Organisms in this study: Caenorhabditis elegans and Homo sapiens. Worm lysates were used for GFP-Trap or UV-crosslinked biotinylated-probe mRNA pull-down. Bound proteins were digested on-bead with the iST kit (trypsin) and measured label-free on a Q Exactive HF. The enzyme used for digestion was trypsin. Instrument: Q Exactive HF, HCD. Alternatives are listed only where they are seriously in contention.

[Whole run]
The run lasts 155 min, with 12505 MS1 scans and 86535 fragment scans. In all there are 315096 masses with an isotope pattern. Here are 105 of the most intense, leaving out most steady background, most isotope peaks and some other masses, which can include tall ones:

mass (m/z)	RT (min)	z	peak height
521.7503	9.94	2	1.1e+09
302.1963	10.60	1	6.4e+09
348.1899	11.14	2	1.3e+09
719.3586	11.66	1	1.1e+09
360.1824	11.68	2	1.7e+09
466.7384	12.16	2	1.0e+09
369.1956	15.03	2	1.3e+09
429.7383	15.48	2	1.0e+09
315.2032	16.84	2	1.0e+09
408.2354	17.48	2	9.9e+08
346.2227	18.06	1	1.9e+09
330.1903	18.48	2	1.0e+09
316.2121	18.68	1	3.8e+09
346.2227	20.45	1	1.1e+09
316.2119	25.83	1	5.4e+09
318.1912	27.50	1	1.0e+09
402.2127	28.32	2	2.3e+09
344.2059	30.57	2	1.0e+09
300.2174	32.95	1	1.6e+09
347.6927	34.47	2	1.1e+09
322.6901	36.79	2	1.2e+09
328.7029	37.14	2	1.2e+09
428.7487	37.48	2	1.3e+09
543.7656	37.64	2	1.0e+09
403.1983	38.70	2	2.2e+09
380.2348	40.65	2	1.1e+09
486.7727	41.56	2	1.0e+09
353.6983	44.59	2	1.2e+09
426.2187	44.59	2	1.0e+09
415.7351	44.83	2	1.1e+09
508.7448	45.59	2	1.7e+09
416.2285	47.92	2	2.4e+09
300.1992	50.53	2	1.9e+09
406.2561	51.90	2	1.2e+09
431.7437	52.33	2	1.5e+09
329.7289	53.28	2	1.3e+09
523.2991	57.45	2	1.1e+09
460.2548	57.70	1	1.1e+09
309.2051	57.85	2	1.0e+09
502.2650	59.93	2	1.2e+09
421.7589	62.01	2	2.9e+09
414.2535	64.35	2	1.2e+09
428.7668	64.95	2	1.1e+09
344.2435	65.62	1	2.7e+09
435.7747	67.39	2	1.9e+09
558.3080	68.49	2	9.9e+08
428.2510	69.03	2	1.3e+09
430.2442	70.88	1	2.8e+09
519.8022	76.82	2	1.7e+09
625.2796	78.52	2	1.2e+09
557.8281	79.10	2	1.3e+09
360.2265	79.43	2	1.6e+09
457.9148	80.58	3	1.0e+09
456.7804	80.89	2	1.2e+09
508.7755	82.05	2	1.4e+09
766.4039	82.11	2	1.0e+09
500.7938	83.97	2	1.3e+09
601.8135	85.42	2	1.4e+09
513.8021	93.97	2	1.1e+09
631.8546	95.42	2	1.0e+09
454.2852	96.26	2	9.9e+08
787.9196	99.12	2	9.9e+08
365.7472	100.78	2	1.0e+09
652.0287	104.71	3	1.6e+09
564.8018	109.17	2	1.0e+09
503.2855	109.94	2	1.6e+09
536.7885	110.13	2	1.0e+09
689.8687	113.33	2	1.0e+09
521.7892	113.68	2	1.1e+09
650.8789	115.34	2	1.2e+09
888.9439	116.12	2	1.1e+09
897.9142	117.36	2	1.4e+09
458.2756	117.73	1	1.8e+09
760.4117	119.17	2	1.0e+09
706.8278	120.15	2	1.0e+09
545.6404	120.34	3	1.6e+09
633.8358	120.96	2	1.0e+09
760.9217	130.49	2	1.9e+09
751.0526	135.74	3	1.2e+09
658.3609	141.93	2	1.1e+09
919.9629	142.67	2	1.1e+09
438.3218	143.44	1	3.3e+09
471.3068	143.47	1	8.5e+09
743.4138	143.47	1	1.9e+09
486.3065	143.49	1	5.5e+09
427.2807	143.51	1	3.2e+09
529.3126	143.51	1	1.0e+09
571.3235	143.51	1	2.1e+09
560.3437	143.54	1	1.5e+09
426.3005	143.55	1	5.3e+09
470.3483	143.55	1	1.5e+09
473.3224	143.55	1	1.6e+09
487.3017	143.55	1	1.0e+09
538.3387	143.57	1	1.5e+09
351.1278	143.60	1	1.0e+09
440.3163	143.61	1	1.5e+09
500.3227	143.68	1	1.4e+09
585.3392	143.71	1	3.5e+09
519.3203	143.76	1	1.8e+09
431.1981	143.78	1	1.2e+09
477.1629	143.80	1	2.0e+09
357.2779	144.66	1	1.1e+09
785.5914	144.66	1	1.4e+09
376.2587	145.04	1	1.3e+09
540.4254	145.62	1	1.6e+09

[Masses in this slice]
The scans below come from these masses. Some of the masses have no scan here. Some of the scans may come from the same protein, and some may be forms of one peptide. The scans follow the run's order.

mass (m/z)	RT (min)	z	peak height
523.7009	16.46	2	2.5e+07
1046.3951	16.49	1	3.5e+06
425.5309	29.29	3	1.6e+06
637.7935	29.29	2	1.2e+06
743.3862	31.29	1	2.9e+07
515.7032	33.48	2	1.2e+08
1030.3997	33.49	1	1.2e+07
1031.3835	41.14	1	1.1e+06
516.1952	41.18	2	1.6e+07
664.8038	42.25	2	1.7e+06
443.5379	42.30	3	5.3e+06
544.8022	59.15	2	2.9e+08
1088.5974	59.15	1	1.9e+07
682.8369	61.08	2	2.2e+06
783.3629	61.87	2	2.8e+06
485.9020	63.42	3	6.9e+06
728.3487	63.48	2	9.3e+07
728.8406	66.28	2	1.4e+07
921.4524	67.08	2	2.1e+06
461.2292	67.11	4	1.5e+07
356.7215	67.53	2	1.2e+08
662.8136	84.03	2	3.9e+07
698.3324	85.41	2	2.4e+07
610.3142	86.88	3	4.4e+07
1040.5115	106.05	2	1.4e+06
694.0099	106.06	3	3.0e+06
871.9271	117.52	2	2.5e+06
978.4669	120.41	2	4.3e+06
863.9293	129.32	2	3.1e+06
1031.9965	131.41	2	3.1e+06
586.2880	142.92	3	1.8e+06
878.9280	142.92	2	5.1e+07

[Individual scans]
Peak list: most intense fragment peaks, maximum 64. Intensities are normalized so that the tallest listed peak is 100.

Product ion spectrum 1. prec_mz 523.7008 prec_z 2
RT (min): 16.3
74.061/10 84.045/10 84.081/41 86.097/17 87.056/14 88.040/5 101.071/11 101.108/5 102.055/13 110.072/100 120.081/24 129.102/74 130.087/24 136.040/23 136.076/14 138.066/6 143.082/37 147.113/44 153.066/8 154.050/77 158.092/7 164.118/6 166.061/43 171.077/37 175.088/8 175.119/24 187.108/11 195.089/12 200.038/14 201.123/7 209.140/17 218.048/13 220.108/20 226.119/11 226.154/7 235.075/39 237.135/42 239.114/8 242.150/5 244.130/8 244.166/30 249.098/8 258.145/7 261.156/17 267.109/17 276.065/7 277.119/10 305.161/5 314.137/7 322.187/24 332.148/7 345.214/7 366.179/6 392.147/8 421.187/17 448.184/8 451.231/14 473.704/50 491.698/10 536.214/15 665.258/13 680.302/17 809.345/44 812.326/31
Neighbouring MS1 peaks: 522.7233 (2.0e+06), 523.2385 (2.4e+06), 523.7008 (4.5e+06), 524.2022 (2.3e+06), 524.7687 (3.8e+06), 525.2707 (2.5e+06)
Top hit: SM[Oxidation]FEDC[Carbamidomethyl]NK
Estimated confidence: very high, 99%
Source protein: ATP synthase F(0) complex subunit B2, mitochondrial (asb-2, Q19126)
Interpreted peaks:
147.113,y1
261.156,y2
421.187,y3
536.214,y4
665.258,y5
812.326,y6
235.075,b2
129.102,y1-18
130.087,y1-17
244.130,y2-17
171.077,b2-64
491.698,precursor-64^2
84.045,imm(E-18)
84.081,imm(K-17)
87.056,imm(N)
88.040,imm(D)
101.108,imm(K)
102.055,imm(E)
120.081,imm(F)

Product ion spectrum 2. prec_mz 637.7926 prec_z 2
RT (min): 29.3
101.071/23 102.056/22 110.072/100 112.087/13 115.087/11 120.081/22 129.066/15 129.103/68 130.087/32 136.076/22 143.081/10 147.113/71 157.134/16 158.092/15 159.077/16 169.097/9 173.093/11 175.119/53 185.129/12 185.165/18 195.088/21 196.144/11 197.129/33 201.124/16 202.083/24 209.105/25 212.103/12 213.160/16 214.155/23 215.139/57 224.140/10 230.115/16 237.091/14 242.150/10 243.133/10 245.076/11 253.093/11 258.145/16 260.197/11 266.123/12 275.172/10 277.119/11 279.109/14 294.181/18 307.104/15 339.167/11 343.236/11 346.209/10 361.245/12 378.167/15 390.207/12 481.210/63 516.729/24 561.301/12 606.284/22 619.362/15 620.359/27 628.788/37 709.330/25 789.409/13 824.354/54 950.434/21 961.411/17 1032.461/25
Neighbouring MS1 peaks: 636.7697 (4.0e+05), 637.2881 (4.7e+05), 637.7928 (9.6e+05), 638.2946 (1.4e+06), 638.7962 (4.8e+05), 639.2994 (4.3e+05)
Top hit: EIAHDNSFGER
Estimated confidence: very high, 98%
Source protein: Semaphorin-2A (mab-20, Q95XP4)
Interpreted peaks:
175.119,y1
709.330,y6
824.354,y7
961.411,y8
481.210,y8^2
1032.461,y9
516.729,y9^2
243.133,b2
158.092,y1-17
102.056,a1
215.139,a2
628.788,precursor-18^2
110.072,imm(H)
112.087,imm(R-17)
120.081,imm(F)

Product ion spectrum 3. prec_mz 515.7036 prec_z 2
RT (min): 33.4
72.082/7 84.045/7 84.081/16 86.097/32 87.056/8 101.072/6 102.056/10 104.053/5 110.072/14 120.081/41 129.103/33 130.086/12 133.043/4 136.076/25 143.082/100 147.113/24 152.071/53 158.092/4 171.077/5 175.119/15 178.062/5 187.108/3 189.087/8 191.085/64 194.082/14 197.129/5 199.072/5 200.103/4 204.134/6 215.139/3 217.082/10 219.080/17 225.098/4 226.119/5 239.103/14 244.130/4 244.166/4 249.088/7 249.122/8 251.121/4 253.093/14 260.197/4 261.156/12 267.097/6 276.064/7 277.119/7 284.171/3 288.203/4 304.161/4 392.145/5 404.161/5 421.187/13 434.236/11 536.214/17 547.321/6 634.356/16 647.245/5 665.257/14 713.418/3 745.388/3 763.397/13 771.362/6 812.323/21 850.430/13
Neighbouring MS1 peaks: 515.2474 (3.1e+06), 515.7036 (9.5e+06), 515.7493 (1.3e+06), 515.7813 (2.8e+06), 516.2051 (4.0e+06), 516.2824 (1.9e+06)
Against scan 1, this peptide measures about 15.99 Da lighter. The peaks in common include scan 1's y1, y2, y3, y4, y5 and y6. Shifted by that mass: scan 1's b2 to 219.080.
Top hit: SMFEDC[Carbamidomethyl]NK
Estimated confidence: very high, 99%
Source protein: ATP synthase F(0) complex subunit B2, mitochondrial (asb-2, Q19126)
Interpreted peaks:
147.113,y1
261.156,y2
421.187,y3
536.214,y4
665.257,y5
812.323,y6
219.080,b2
129.103,y1-18
130.086,y1-17
244.130,y2-17
404.161,y3-17
647.245,y5-18
191.085,a2
392.145,int(FED)
84.045,imm(E-18)
84.081,imm(K-17)
87.056,imm(N)
102.056,imm(E)
104.053,imm(M)
120.081,imm(F)
133.043,imm(C(cam))

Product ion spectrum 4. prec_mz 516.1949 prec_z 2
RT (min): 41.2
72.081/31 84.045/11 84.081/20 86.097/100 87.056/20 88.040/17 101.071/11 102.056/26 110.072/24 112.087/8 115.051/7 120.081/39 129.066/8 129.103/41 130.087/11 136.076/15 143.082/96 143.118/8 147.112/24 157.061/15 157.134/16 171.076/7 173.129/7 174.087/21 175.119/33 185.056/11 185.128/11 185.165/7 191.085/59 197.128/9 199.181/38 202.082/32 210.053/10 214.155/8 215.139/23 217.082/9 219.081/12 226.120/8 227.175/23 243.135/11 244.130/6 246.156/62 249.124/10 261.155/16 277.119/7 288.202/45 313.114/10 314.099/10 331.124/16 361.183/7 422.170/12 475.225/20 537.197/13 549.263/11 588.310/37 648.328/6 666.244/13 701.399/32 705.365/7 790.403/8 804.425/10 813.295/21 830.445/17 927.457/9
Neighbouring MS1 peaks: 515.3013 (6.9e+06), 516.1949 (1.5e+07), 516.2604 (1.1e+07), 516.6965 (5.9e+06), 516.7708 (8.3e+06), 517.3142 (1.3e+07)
Compared with scan 3, the neutral mass is about 0.98 Da heavier. The peaks in common include scan 3's b2 and y1. Moved by the same mass: that scan's y3 to 422.170, y4 to 537.197, y5 to 666.244, y6 to 813.295.
Top hit: SMFEDC[Carbamidomethyl]N[Deamidated]K
Estimated confidence: high, 85%
Source protein: ATP synthase F(0) complex subunit B2, mitochondrial (asb-2, Q19126)
Interpreted peaks:
147.112,y1
422.170,y3
537.197,y4
666.244,y5
813.295,y6
219.081,b2
129.103,y1-18
130.087,y1-17
244.130,y2-18
191.085,a2
84.045,imm(E-18)
84.081,imm(K-17)
88.040,imm(D)
102.056,imm(E)
120.081,imm(F)

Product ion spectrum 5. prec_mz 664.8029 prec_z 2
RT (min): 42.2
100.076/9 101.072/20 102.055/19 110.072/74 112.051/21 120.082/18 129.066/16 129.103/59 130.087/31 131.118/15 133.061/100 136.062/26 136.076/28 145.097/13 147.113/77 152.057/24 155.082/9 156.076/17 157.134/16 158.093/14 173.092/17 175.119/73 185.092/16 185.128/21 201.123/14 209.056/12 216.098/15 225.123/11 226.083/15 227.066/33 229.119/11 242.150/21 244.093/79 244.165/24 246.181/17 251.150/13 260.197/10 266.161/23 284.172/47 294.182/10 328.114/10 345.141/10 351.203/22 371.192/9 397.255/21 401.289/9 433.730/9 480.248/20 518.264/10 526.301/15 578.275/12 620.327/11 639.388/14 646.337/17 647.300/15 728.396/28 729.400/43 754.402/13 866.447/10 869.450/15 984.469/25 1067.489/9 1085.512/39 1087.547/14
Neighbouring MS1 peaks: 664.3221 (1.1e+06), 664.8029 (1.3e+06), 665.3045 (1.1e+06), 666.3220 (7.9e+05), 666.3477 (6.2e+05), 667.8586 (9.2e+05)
Top hit: DQTDDDLELHK
Estimated confidence: very high, 99%
Source protein: Nuclear export mediator factor NEMF (CELE_Y82E9BR.18, Q9BKR5)
Interpreted peaks:
147.113,y1
284.172,y2
397.255,y3
526.301,y4
639.388,y5
754.402,y6
869.450,y7
984.469,y8
1085.512,y9
244.093,b2
345.141,b3
129.103,y1-18
130.087,y1-17
266.161,y2-18
1067.489,y9-18
226.083,b2-18
227.066,b2-17
328.114,b3-17
216.098,a2
101.072,imm(Q)
102.055,imm(E)
110.072,imm(H)

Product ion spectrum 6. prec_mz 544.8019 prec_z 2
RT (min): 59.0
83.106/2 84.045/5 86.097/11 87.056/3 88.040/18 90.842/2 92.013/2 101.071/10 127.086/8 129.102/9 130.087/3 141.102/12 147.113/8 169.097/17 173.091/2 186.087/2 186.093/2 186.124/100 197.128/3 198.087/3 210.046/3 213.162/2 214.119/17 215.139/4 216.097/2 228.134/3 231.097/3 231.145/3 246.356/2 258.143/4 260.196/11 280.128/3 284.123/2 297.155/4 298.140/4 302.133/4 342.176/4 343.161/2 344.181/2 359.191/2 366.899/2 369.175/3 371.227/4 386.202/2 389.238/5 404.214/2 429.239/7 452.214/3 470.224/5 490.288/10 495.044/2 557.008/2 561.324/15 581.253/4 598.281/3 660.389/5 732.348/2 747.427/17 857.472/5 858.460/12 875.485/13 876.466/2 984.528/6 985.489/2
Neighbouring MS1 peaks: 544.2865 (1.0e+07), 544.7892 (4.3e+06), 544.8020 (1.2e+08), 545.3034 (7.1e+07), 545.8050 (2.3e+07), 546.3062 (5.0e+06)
Top hit: NVQSVATELK
Estimated confidence: very high, 99%
Source protein: ATP synthase F(0) complex subunit B2, mitochondrial (asb-2, Q19126)
Interpreted peaks:
147.113,y1
260.196,y2
389.238,y3
490.288,y4
561.324,y5
660.389,y6
747.427,y7
875.485,y8
214.119,b2
342.176,b3
129.102,y1-18
130.087,y1-17
371.227,y3-18
857.472,y8-18
858.460,y8-17
429.239,y8-18^2
87.056,a1
186.124,a2
173.091,int(AT)
198.087,int(QS-18)
216.097,int(QS)
228.134,int(VQ)
231.097,int(TE)
258.143,int(SVA)
284.123,int(ATE-18)
302.133,int(ATE)
344.181,int(TEL)
359.191,int(SVAT)
386.202,int(QSVA)
84.045,imm(E-18)
86.097,imm(L/I)
101.071,imm(Q)

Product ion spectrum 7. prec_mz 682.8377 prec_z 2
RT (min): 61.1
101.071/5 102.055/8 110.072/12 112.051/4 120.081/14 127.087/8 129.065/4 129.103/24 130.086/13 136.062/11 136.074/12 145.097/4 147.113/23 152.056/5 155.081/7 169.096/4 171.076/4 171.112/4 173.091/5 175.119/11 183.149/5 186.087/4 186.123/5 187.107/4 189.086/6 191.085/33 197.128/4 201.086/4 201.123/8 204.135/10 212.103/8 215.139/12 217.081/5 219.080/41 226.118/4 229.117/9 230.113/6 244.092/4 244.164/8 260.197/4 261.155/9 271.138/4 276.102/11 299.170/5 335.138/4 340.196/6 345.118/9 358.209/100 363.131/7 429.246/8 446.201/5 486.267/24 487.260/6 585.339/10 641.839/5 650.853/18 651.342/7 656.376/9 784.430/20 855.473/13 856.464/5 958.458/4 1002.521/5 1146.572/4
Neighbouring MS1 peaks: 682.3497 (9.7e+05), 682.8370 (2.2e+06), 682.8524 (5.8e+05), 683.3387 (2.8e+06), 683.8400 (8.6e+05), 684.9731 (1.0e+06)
Top hit: M[Oxidation]AGSFAGAAVGAPGGK
Estimated confidence: very high, 99%
Source protein: Troponin T (tnt-2, Q7Z072)
Interpreted peaks:
147.113,y1
204.135,y2
261.155,y3
358.209,y4
429.246,y5
486.267,y6
585.339,y7
656.376,y8
784.430,y10
855.473,y11
219.080,b2
276.102,b3
363.131,b4
129.103,y1-18
130.086,y1-17
186.123,y2-18
187.107,y2-17
340.196,y4-18
155.081,b2-64
212.103,b3-64
345.118,b4-18
446.201,b5-64
191.085,a2
335.138,a4
101.071,int(AG-28)
129.065,int(AG)
169.096,int(AP)
171.112,int(AV)
226.118,int(GAP)
271.138,int(AGAA)
299.170,int(GAAV)
120.081,imm(F)

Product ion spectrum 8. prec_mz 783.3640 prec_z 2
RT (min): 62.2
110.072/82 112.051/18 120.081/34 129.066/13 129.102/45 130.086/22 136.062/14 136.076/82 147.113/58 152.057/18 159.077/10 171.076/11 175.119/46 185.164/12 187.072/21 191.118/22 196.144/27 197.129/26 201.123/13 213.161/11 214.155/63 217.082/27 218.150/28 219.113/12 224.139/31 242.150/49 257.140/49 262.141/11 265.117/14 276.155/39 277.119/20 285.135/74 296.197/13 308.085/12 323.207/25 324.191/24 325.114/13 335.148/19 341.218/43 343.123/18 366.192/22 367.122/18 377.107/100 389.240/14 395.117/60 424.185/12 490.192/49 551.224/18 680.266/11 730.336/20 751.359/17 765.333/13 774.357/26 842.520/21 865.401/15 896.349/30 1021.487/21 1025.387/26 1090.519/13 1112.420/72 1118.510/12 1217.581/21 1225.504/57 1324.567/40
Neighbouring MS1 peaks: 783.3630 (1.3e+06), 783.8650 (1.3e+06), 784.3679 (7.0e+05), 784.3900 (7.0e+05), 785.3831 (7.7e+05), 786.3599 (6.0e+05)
Top hit: QLVLSESEESEC[Carbamidomethyl]R
Estimated confidence: very high, 99%
Source protein: Semaphorin-2A (mab-20, Q95XP4)
Interpreted peaks:
175.119,y1
335.148,y2
551.224,y4
680.266,y5
896.349,y7
1025.387,y8
1112.420,y9
1225.504,y10
1324.567,y11
242.150,b2
341.218,b3
224.139,b2-18
323.207,b3-18
324.191,b3-17
214.155,a2
774.357,precursor-18^2

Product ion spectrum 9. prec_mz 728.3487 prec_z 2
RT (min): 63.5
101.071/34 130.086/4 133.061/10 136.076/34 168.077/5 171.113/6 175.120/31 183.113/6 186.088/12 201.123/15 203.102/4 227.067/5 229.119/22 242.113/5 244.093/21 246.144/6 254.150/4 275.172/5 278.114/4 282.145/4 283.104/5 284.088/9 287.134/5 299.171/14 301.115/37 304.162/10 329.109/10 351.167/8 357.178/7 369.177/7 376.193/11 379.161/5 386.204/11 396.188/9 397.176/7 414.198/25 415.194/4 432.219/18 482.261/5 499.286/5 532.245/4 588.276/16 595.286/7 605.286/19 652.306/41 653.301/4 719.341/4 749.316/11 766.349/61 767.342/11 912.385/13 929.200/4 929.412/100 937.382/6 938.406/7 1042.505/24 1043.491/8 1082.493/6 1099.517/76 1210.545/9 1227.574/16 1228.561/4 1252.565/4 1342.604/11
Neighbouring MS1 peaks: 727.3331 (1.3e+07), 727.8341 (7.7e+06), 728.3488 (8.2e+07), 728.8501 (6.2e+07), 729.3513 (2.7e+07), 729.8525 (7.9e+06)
Top hit: IDQGLYNGYQER
Estimated confidence: very high, 99%
Source protein: ATP synthase F(0) complex subunit B2, mitochondrial (asb-2, Q19126)
Interpreted peaks:
175.120,y1
304.162,y2
432.219,y3
595.286,y4
652.306,y5
766.349,y6
929.412,y7
1042.505,y8
1099.517,y9
1227.574,y10
1342.604,y11
229.119,b2
357.178,b3
414.198,b4
287.134,y2-17
415.194,y3-17
749.316,y6-17
912.385,y7-17
1082.493,y9-17
1210.545,y10-17
605.286,y10-18^2
396.188,b4-18
397.176,b4-17
201.123,a2
386.204,a4
719.341,precursor-18^2
171.113,int(GL)
186.088,int(QG)
244.093,int(DQ)
278.114,int(YN)
299.171,int(QGL)
301.115,int(DQG)
101.071,imm(Q)
136.076,imm(Y)

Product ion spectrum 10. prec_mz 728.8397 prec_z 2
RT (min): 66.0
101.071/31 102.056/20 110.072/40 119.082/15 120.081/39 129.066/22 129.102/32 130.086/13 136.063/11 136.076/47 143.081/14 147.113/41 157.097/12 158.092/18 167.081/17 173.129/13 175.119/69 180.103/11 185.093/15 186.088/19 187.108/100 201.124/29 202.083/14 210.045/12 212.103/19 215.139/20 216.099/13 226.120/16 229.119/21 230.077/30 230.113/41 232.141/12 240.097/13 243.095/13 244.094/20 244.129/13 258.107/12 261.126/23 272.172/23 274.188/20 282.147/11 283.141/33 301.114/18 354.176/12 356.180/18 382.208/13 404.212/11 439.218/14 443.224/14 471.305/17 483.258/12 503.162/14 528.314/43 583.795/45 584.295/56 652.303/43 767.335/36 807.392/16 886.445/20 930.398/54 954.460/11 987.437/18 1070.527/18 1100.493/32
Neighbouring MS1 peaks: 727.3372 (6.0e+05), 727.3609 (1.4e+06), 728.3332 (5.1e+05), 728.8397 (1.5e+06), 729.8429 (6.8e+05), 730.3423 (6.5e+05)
Relative to scan 9, the neutral mass is about 0.98 Da heavier. Shared peaks include scan 9's b2, y1 and y5. Shifted by that mass: scan 9's y6 to 767.335, y7 to 930.398.
Top hit: IDQGLYN[Deamidated]GYQER
Estimated confidence: very high, 99%
Source protein: ATP synthase F(0) complex subunit B2, mitochondrial (asb-2, Q19126)
Interpreted peaks:
175.119,y1
652.303,y5
767.335,y6
930.398,y7
229.119,b2
158.092,y1-17
201.124,a2
301.114,int(DQG)
101.071,imm(Q)
102.056,imm(E)
136.076,imm(Y)

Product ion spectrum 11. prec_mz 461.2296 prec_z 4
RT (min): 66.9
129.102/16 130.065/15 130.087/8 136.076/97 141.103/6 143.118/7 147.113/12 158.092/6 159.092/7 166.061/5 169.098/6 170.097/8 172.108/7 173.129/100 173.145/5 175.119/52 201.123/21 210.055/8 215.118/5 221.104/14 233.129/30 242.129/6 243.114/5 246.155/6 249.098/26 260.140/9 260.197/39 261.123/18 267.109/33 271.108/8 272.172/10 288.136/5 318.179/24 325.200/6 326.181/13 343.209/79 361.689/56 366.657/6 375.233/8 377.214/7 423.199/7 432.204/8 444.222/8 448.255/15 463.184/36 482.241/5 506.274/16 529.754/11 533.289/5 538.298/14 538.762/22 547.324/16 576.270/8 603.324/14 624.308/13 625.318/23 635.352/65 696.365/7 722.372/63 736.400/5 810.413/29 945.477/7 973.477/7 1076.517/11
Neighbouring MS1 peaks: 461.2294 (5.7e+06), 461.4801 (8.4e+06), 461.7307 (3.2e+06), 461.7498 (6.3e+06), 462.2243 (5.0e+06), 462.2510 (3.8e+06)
Top hit: EHPDRDLVNYPYPAR
Estimated confidence: very high, 99%
Source protein: ATP synthase F(0) complex subunit B2, mitochondrial (asb-2, Q19126)
Interpreted peaks:
175.119,y1
246.155,y2
343.209,y3
172.108,y3^2
506.274,y4
603.324,y5
267.109,b2
432.204,b7^2
1076.517,b9
538.762,b9^2
158.092,y1-17
325.200,y3-18
326.181,y3-17
249.098,b2-18
366.657,b6-18^2
423.199,b7-18^2
529.754,b9-18^2
696.365,int(PDRDLV)
136.076,imm(Y)

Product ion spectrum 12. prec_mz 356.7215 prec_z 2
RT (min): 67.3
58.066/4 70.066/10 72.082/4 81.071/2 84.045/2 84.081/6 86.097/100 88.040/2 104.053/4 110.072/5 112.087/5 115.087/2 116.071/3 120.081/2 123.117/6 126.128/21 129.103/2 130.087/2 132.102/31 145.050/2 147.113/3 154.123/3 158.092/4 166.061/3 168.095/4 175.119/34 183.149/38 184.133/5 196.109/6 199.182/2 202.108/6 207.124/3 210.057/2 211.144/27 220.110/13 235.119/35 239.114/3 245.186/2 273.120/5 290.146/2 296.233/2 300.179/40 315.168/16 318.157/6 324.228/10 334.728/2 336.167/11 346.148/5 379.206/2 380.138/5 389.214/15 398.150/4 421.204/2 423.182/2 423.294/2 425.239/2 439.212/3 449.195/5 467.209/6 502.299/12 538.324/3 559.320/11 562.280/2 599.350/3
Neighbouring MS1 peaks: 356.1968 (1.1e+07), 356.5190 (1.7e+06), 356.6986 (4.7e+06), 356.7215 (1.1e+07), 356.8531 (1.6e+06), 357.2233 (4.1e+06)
Top hit: unassigned

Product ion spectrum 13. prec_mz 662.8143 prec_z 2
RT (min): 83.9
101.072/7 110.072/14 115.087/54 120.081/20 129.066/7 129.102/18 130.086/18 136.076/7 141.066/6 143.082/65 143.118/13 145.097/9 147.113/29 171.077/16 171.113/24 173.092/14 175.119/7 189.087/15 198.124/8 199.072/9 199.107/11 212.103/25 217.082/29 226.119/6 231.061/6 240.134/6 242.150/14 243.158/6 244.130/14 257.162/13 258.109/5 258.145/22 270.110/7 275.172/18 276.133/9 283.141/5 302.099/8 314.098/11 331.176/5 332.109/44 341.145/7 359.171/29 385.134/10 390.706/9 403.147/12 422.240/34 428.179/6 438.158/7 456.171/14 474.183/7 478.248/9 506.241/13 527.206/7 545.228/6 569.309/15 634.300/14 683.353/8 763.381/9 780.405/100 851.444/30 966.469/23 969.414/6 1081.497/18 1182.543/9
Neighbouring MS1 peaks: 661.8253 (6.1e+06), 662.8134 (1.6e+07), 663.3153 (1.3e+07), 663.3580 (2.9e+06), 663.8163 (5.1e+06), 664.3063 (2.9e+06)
Top hit: AATDDAPNFFQK
Estimated confidence: very high, 99%
Source protein: ATP synthase F(0) complex subunit B2, mitochondrial (asb-2, Q19126)
Interpreted peaks:
147.113,y1
275.172,y2
422.240,y3
569.309,y4
683.353,y5
780.405,y6
390.706,y6^2
851.444,y7
966.469,y8
1081.497,y9
1182.543,y10
143.082,b2
244.130,b3
474.183,b5
129.102,y1-18
130.086,y1-17
257.162,y2-18
258.145,y2-17
763.381,y6-17
226.119,b3-18
341.145,b4-18
456.171,b5-18
527.206,b6-18
115.087,a2
145.097,int(AT-28)
173.092,int(AT)
189.087,int(TD-28)
199.072,int(TD-18)
212.103,int(PN)
217.082,int(TD)
231.061,int(DD)
276.133,int(FQ)
283.141,int(APN)
302.099,int(DDA)
314.098,int(TDD-18)
332.109,int(TDD)
359.171,int(PNF)
403.147,int(ATDD)
506.241,int(PNFF)
634.300,int(PNFFQ)
101.072,imm(Q)
120.081,imm(F)

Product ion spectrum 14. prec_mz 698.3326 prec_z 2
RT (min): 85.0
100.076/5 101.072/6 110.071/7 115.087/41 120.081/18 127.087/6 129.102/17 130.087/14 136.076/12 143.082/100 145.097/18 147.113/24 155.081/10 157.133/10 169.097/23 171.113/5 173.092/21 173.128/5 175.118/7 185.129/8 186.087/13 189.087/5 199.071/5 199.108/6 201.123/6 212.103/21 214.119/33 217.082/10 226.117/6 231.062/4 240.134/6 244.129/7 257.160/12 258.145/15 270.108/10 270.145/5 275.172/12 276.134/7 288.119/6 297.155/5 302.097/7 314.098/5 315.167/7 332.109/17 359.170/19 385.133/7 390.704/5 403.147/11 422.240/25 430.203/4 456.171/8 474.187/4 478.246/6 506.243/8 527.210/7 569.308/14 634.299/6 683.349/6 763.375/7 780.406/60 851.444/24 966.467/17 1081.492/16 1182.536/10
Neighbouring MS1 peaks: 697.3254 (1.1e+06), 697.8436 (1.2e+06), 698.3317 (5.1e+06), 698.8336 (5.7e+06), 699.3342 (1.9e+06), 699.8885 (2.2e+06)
Compared with scan 13, this peptide measures about 71.04 Da heavier. Recurring here: that scan's y4, y5, y6, y6^2, y7, y8, y9 and y10. Moved by the same mass: that scan's b3 to 315.167 (b4 here).
Top hit: AAATDDAPNFFQK
Estimated confidence: very high, 99%
Source protein: ATP synthase F(0) complex subunit B2, mitochondrial (asb-2, Q19126)
Interpreted peaks:
147.113,y1
275.172,y2
422.240,y3
569.308,y4
683.349,y5
780.406,y6
390.704,y6^2
851.444,y7
966.467,y8
1081.492,y9
1182.536,y10
143.082,b2
214.119,b3
315.167,b4
129.102,y1-18
130.087,y1-17
257.160,y2-18
258.145,y2-17
763.375,y6-17
297.155,b4-18
527.210,b6-18
115.087,a2
145.097,int(AT-28)
155.081,int(AT-18)
169.097,int(AP)
173.092,int(AT)
189.087,int(TD-28)
199.071,int(TD-18)
212.103,int(PN)
217.082,int(TD)
226.117,int(AAT-18)
231.062,int(DD)
244.129,int(AAT)
270.108,int(ATD-18)
276.134,int(FQ)
288.119,int(ATD)
302.097,int(DDA)
314.098,int(TDD-18)
332.109,int(TDD)
359.170,int(PNF)
403.147,int(ATDD)
506.243,int(PNFF)
634.299,int(PNFFQ)
101.072,imm(Q)
120.081,imm(F)

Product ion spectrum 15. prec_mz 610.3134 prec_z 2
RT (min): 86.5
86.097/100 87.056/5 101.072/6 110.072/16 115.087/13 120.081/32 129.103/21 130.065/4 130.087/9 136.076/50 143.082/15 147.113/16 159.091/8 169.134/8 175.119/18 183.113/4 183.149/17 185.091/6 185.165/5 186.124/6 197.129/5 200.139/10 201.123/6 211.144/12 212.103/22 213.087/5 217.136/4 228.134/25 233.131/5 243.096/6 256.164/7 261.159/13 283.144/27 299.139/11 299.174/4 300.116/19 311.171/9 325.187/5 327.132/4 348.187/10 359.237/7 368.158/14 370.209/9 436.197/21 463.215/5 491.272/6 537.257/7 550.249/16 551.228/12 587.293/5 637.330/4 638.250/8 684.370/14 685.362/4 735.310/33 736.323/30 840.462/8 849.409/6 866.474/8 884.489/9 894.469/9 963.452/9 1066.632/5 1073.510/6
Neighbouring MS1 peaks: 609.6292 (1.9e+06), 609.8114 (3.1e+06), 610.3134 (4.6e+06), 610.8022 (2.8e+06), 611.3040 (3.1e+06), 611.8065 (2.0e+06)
Top hit: AALNIWSDSNK picked at isotope +1
Estimated confidence: very high, 99%
Source protein: Semaphorin-2A (mab-20, Q95XP4)
Interpreted peaks:
147.113,y1
261.159,y2
348.187,y3
463.215,y4
550.249,y5
736.323,y6
849.409,y7
963.452,y8
143.082,b2
256.164,b3
370.209,b4
129.103,y1-18
130.087,y1-17
115.087,a2
299.174,int(ALN)
86.097,imm(L/I)
87.056,imm(N)
159.091,imm(W)

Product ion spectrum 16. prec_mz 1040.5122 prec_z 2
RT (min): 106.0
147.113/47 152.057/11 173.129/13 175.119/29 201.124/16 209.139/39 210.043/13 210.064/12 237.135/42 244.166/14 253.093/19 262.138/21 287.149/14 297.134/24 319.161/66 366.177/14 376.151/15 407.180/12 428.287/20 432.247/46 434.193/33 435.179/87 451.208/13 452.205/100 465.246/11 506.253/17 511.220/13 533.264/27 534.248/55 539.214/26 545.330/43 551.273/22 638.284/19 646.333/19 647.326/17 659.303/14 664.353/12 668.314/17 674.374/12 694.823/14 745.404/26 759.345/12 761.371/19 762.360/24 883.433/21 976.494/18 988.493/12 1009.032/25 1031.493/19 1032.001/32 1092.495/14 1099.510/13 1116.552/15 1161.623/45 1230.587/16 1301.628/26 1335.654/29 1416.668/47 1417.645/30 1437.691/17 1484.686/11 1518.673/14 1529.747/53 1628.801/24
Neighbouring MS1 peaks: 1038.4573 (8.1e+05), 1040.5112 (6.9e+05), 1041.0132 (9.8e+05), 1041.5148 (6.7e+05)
Top hit: QWHVIDANQQDAELLGDK
Estimated confidence: very high, 99%
Source protein: Ribosomal protein L13 (mrpl-13, Q95QL2)
Interpreted peaks:
147.113,y1
262.138,y2
319.161,y3
432.247,y4
545.330,y5
674.374,y6
745.404,y7
988.493,y9
1116.552,y10
1230.587,y11
1301.628,y12
1416.668,y13
1529.747,y14
1628.801,y15
883.433,y16^2
976.494,y17^2
452.205,b3
551.273,b4
664.353,b5
668.314,b11^2
1099.510,y10-17
297.134,b2-18
434.193,b3-18
435.179,b3-17
533.264,b4-18
534.248,b4-17
646.333,b5-18
647.326,b5-17
761.371,b6-18
762.360,b6-17
659.303,b11-18^2
694.823,b12-18^2
1518.673,b13-17
759.345,b13-18^2
287.149,a2
1031.493,precursor-18^2
1032.001,precursor-17^2
209.139,int(HV-28)
237.135,int(HV)
465.246,int(HVID)

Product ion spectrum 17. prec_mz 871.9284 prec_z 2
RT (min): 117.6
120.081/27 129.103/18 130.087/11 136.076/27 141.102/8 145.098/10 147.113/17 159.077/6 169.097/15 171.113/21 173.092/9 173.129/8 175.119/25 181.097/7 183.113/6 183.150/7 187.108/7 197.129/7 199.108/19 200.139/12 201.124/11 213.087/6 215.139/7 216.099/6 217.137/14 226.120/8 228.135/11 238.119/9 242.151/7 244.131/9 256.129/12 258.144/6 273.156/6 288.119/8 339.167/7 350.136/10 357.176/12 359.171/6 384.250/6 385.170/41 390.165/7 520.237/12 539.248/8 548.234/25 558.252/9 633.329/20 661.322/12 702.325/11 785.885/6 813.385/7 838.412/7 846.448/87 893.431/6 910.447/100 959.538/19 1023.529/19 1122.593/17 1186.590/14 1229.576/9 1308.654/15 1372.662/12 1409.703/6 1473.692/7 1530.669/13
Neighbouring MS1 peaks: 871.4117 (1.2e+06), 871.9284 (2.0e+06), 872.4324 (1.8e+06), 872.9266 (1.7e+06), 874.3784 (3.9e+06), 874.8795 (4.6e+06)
Top hit: TAPTGEYLPSGSFM[Oxidation]IR
Estimated confidence: very high, 99%
Source protein: Nuclear export mediator factor NEMF (CELE_Y82E9BR.18, Q9BKR5)
Interpreted peaks:
175.119,y1
813.385,y7
910.447,y8
1023.529,y9
1186.590,y10
1372.662,y12
1473.692,y13
785.885,y14^2
173.092,b2
846.448,y8-64
893.431,y8-17
1122.593,y10-64
1308.654,y12-64
1409.703,y13-64
539.248,b6-18
145.098,a2
242.151,a3
238.119,int(PTG-18)
256.129,int(PTG)
288.119,int(TGE)
350.136,int(GEY)
385.170,int(PTGE)
548.234,int(PTGEY)
661.322,int(PTGEYL)
120.081,imm(F)
136.076,imm(Y)

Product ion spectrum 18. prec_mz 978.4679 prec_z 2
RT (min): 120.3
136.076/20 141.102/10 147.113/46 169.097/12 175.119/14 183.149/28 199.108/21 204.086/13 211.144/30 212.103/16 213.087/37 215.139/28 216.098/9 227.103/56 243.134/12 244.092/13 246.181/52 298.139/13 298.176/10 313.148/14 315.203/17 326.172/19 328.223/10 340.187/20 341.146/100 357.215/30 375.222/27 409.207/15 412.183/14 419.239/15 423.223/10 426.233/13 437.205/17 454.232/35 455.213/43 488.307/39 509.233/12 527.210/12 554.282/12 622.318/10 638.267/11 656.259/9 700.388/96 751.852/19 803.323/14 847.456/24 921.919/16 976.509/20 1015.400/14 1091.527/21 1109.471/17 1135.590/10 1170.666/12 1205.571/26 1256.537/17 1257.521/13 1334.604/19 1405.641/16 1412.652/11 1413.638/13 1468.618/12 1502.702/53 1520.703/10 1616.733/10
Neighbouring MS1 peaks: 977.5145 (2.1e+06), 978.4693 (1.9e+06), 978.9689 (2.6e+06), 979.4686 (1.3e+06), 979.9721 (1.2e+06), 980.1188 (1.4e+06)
Top hit: IPENPAENDEFPDIEVK
Estimated confidence: very high, 99%
Source protein: Nuclear export mediator factor NEMF (CELE_Y82E9BR.18, Q9BKR5)
Interpreted peaks:
147.113,y1
246.181,y2
375.222,y3
488.307,y4
700.388,y6
847.456,y7
976.509,y8
1091.527,y9
1205.571,y10
1334.604,y11
1405.641,y12
1502.702,y13
751.852,y13^2
1616.733,y14
921.919,y16^2
211.144,b2
340.187,b3
454.232,b4
622.318,b6
1109.471,b10
1256.537,b11
1468.618,b13
357.215,y3-18
437.205,b4-17
183.149,a2
426.233,a4
141.102,int(PA-28)
169.097,int(PA)
199.108,int(PE-28)
212.103,int(NP)
213.087,int(PD)
215.139,int(IE-28)
216.098,int(EN-28)
227.103,int(PE)
243.134,int(IE)
244.092,int(EN)
298.139,int(PAE)
326.172,int(PDI)
341.146,int(PEN)
412.183,int(ENPA)
455.213,int(PDIE)
509.233,int(PENPA)
527.210,int(PAEND)
554.282,int(PDIEV)

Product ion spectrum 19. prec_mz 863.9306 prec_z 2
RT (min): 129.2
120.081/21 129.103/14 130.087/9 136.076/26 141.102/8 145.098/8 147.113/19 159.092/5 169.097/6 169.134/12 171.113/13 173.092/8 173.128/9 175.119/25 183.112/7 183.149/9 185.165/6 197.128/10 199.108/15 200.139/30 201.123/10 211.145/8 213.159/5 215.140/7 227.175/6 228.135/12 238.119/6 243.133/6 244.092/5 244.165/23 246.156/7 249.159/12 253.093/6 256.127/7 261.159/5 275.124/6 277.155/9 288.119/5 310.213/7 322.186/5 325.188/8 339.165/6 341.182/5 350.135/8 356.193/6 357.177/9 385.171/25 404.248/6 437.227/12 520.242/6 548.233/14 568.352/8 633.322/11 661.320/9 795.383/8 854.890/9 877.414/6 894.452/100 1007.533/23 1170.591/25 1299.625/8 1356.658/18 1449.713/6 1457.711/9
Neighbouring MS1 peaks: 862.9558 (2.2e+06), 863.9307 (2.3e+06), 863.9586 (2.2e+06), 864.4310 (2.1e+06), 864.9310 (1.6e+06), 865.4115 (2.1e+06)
Relative to scan 17, the neutral mass is about 16.00 Da lighter. Shared peaks include scan 17's b2 and y1. Shifted by that mass: that scan's y8 to 894.452, y9 to 1007.533, y10 to 1170.591, y12 to 1356.658, y13 to 1457.711.
Top hit: TAPTGEYLPSGSFMIR
Estimated confidence: very high, 99%
Source protein: Nuclear export mediator factor NEMF (CELE_Y82E9BR.18, Q9BKR5)
Interpreted peaks:
175.119,y1
894.452,y8
1007.533,y9
1170.591,y10
1299.625,y11
1356.658,y12
1457.711,y13
173.092,b2
877.414,y8-17
145.098,a2
238.119,int(PTG-18)
256.127,int(PTG)
288.119,int(TGE)
350.135,int(GEY)
385.171,int(PTGE)
548.233,int(PTGEY)
661.320,int(PTGEYL)
120.081,imm(F)
136.076,imm(Y)

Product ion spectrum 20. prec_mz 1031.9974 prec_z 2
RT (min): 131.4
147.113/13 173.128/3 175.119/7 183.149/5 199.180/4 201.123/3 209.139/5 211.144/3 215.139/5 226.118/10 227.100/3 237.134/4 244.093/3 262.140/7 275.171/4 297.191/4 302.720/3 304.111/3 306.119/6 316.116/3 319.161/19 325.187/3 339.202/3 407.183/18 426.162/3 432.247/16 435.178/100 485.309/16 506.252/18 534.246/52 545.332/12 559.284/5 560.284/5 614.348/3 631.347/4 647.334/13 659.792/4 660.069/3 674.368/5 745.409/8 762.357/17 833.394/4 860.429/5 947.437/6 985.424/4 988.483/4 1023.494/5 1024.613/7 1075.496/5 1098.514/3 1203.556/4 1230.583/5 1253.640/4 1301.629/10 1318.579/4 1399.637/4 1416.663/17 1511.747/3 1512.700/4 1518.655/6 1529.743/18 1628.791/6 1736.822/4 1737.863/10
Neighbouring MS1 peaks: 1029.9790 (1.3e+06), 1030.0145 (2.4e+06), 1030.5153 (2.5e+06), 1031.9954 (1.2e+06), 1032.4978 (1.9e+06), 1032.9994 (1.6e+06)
Relative to scan 16, this peptide measures about 17.03 Da lighter. Recurring here: scan 16's y6, y7, y9, y11, y12, y13, y14 and y15. Shifted by that mass, divided by the ion's charge: that scan's b3 to 435.178, b4 to 534.246, b5 to 647.334, b11^2 to 659.792.
Top hit: [Gln->pyro-Glu]-QWHVIDANQQDAELLGDK
Estimated confidence: very high, 99%
Source protein: Ribosomal protein L13 (mrpl-13, Q95QL2)
Interpreted peaks:
147.113,y1
262.140,y2
319.161,y3
432.247,y4
545.332,y5
674.368,y6
745.409,y7
860.429,y8
988.483,y9
1230.583,y11
1301.629,y12
1416.663,y13
1529.743,y14
1628.791,y15
435.178,b3
534.246,b4
647.334,b5
762.357,b6
833.394,b7
947.437,b8
1075.496,b9
1203.556,b10
1318.579,b11
659.792,b11^2
1518.655,b13
1399.637,y13-17
1511.747,y14-18
1512.700,y14-17
407.183,a3
506.252,a4
1023.494,precursor-17^2
209.139,int(HV-28)
237.134,int(HV)
244.093,int(QD)
316.116,int(DAE)

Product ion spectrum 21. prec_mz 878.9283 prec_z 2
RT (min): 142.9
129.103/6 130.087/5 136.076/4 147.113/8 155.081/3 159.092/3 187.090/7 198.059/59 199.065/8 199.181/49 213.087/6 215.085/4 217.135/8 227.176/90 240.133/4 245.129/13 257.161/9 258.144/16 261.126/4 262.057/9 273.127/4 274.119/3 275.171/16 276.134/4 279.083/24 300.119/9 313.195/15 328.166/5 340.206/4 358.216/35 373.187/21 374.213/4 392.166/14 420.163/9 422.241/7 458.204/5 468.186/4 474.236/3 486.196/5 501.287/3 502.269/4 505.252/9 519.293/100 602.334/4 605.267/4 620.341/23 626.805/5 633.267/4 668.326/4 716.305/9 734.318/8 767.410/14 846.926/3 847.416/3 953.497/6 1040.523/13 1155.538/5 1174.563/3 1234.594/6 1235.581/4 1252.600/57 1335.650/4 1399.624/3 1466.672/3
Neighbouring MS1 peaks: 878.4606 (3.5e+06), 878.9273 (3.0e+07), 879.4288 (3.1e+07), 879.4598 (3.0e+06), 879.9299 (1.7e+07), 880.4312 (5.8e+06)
Top hit: LLMM[Oxidation]PDSWFTPFQK
Estimated confidence: very high, 99%
Source protein: ATP synthase F(0) complex subunit B2, mitochondrial (asb-2, Q19126)
Interpreted peaks:
147.113,y1
275.171,y2
422.241,y3
519.293,y4
620.341,y5
767.410,y6
953.497,y7
1040.523,y8
1155.538,y9
1252.600,y10
626.805,y10^2
1399.624,y11
227.176,b2
358.216,b3
505.252,b4
129.103,y1-18
130.087,y1-17
257.161,y2-18
258.144,y2-17
502.269,y4-17
602.334,y5-18
1234.594,y10-18
1235.581,y10-17
1466.672,y12-64
340.206,b3-18
1174.563,b10-64
199.181,a2
846.926,precursor-64^2
213.087,int(PD)
217.135,int(PF-28)
245.129,int(PF)
274.119,int(SW)
276.134,int(FQ)
279.083,int(MM[Oxidation])
300.119,int(PDS)
373.187,int(PFQ)
392.166,int(LMM[Oxidation])
474.236,int(TPFQ)
486.196,int(PDSW)
633.267,int(PDSWF)
734.318,int(PDSWFT)
159.092,imm(W)

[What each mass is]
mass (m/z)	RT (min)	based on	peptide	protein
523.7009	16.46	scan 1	SM[Oxidation]FEDC[Carbamidomethyl]NK	asb-2
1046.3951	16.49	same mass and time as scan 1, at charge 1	SM[Oxidation]FEDC[Carbamidomethyl]NK	asb-2
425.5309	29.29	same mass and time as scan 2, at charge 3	EIAHDNSFGER	mab-20
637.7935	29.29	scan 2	EIAHDNSFGER	mab-20
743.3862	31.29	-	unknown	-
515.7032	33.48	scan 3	SMFEDC[Carbamidomethyl]NK	asb-2
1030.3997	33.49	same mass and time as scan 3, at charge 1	SMFEDC[Carbamidomethyl]NK	asb-2
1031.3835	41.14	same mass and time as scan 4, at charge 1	SMFEDC[Carbamidomethyl]N[Deamidated]K	asb-2
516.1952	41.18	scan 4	SMFEDC[Carbamidomethyl]N[Deamidated]K	asb-2
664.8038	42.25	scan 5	DQTDDDLELHK	Nuclear export mediator factor NEMF (Q9BKR5)
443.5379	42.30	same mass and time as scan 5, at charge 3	DQTDDDLELHK	Nuclear export mediator factor NEMF (Q9BKR5)
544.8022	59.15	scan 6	NVQSVATELK	asb-2
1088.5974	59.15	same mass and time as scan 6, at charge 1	NVQSVATELK	asb-2
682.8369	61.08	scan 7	M[Oxidation]AGSFAGAAVGAPGGK	tnt-2
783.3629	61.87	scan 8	QLVLSESEESEC[Carbamidomethyl]R	mab-20
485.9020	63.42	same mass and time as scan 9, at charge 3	IDQGLYNGYQER	asb-2
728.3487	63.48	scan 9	IDQGLYNGYQER	asb-2
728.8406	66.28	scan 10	IDQGLYN[Deamidated]GYQER	asb-2
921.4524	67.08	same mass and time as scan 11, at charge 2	EHPDRDLVNYPYPAR	asb-2
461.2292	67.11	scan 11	EHPDRDLVNYPYPAR	asb-2
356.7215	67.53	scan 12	unknown	-
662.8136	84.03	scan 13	AATDDAPNFFQK	asb-2
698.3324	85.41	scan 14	AAATDDAPNFFQK	asb-2
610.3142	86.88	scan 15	AALNIWSDSNK picked at isotope +1	mab-20
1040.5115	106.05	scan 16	QWHVIDANQQDAELLGDK	mrpl-13
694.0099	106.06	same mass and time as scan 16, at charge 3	QWHVIDANQQDAELLGDK	mrpl-13
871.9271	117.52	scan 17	TAPTGEYLPSGSFM[Oxidation]IR	Nuclear export mediator factor NEMF (Q9BKR5)
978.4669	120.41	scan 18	IPENPAENDEFPDIEVK	Nuclear export mediator factor NEMF (Q9BKR5)
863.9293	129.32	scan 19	TAPTGEYLPSGSFMIR	Nuclear export mediator factor NEMF (Q9BKR5)
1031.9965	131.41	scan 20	[Gln->pyro-Glu]-QWHVIDANQQDAELLGDK	mrpl-13
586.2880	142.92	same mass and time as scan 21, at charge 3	LLMM[Oxidation]PDSWFTPFQK	asb-2
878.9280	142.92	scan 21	LLMM[Oxidation]PDSWFTPFQK	asb-2

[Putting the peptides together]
- Scans 1, 3, 4, 6, 9, 10, 11, 13, 14 and 21: 7 peptides of ATP synthase F(0) complex subunit B2, mitochondrial (asb-2, Q19126). These scans cover residues 31-43, 62-69, 86-100, 109-122, 173-184 and 239-248 of its 305 residues.
- Scans 2, 8 and 15: 3 peptides of Semaphorin-2A (mab-20, Q95XP4). These scans cover residues 76-88, 232-242 and 635-645 of its 658 residues.
- Scans 5, 17, 18 and 19: 3 peptides of Nuclear export mediator factor NEMF (CELE_Y82E9BR.18, Q9BKR5). These scans cover residues 588-603, 661-677 and 753-763 of its 921 residues.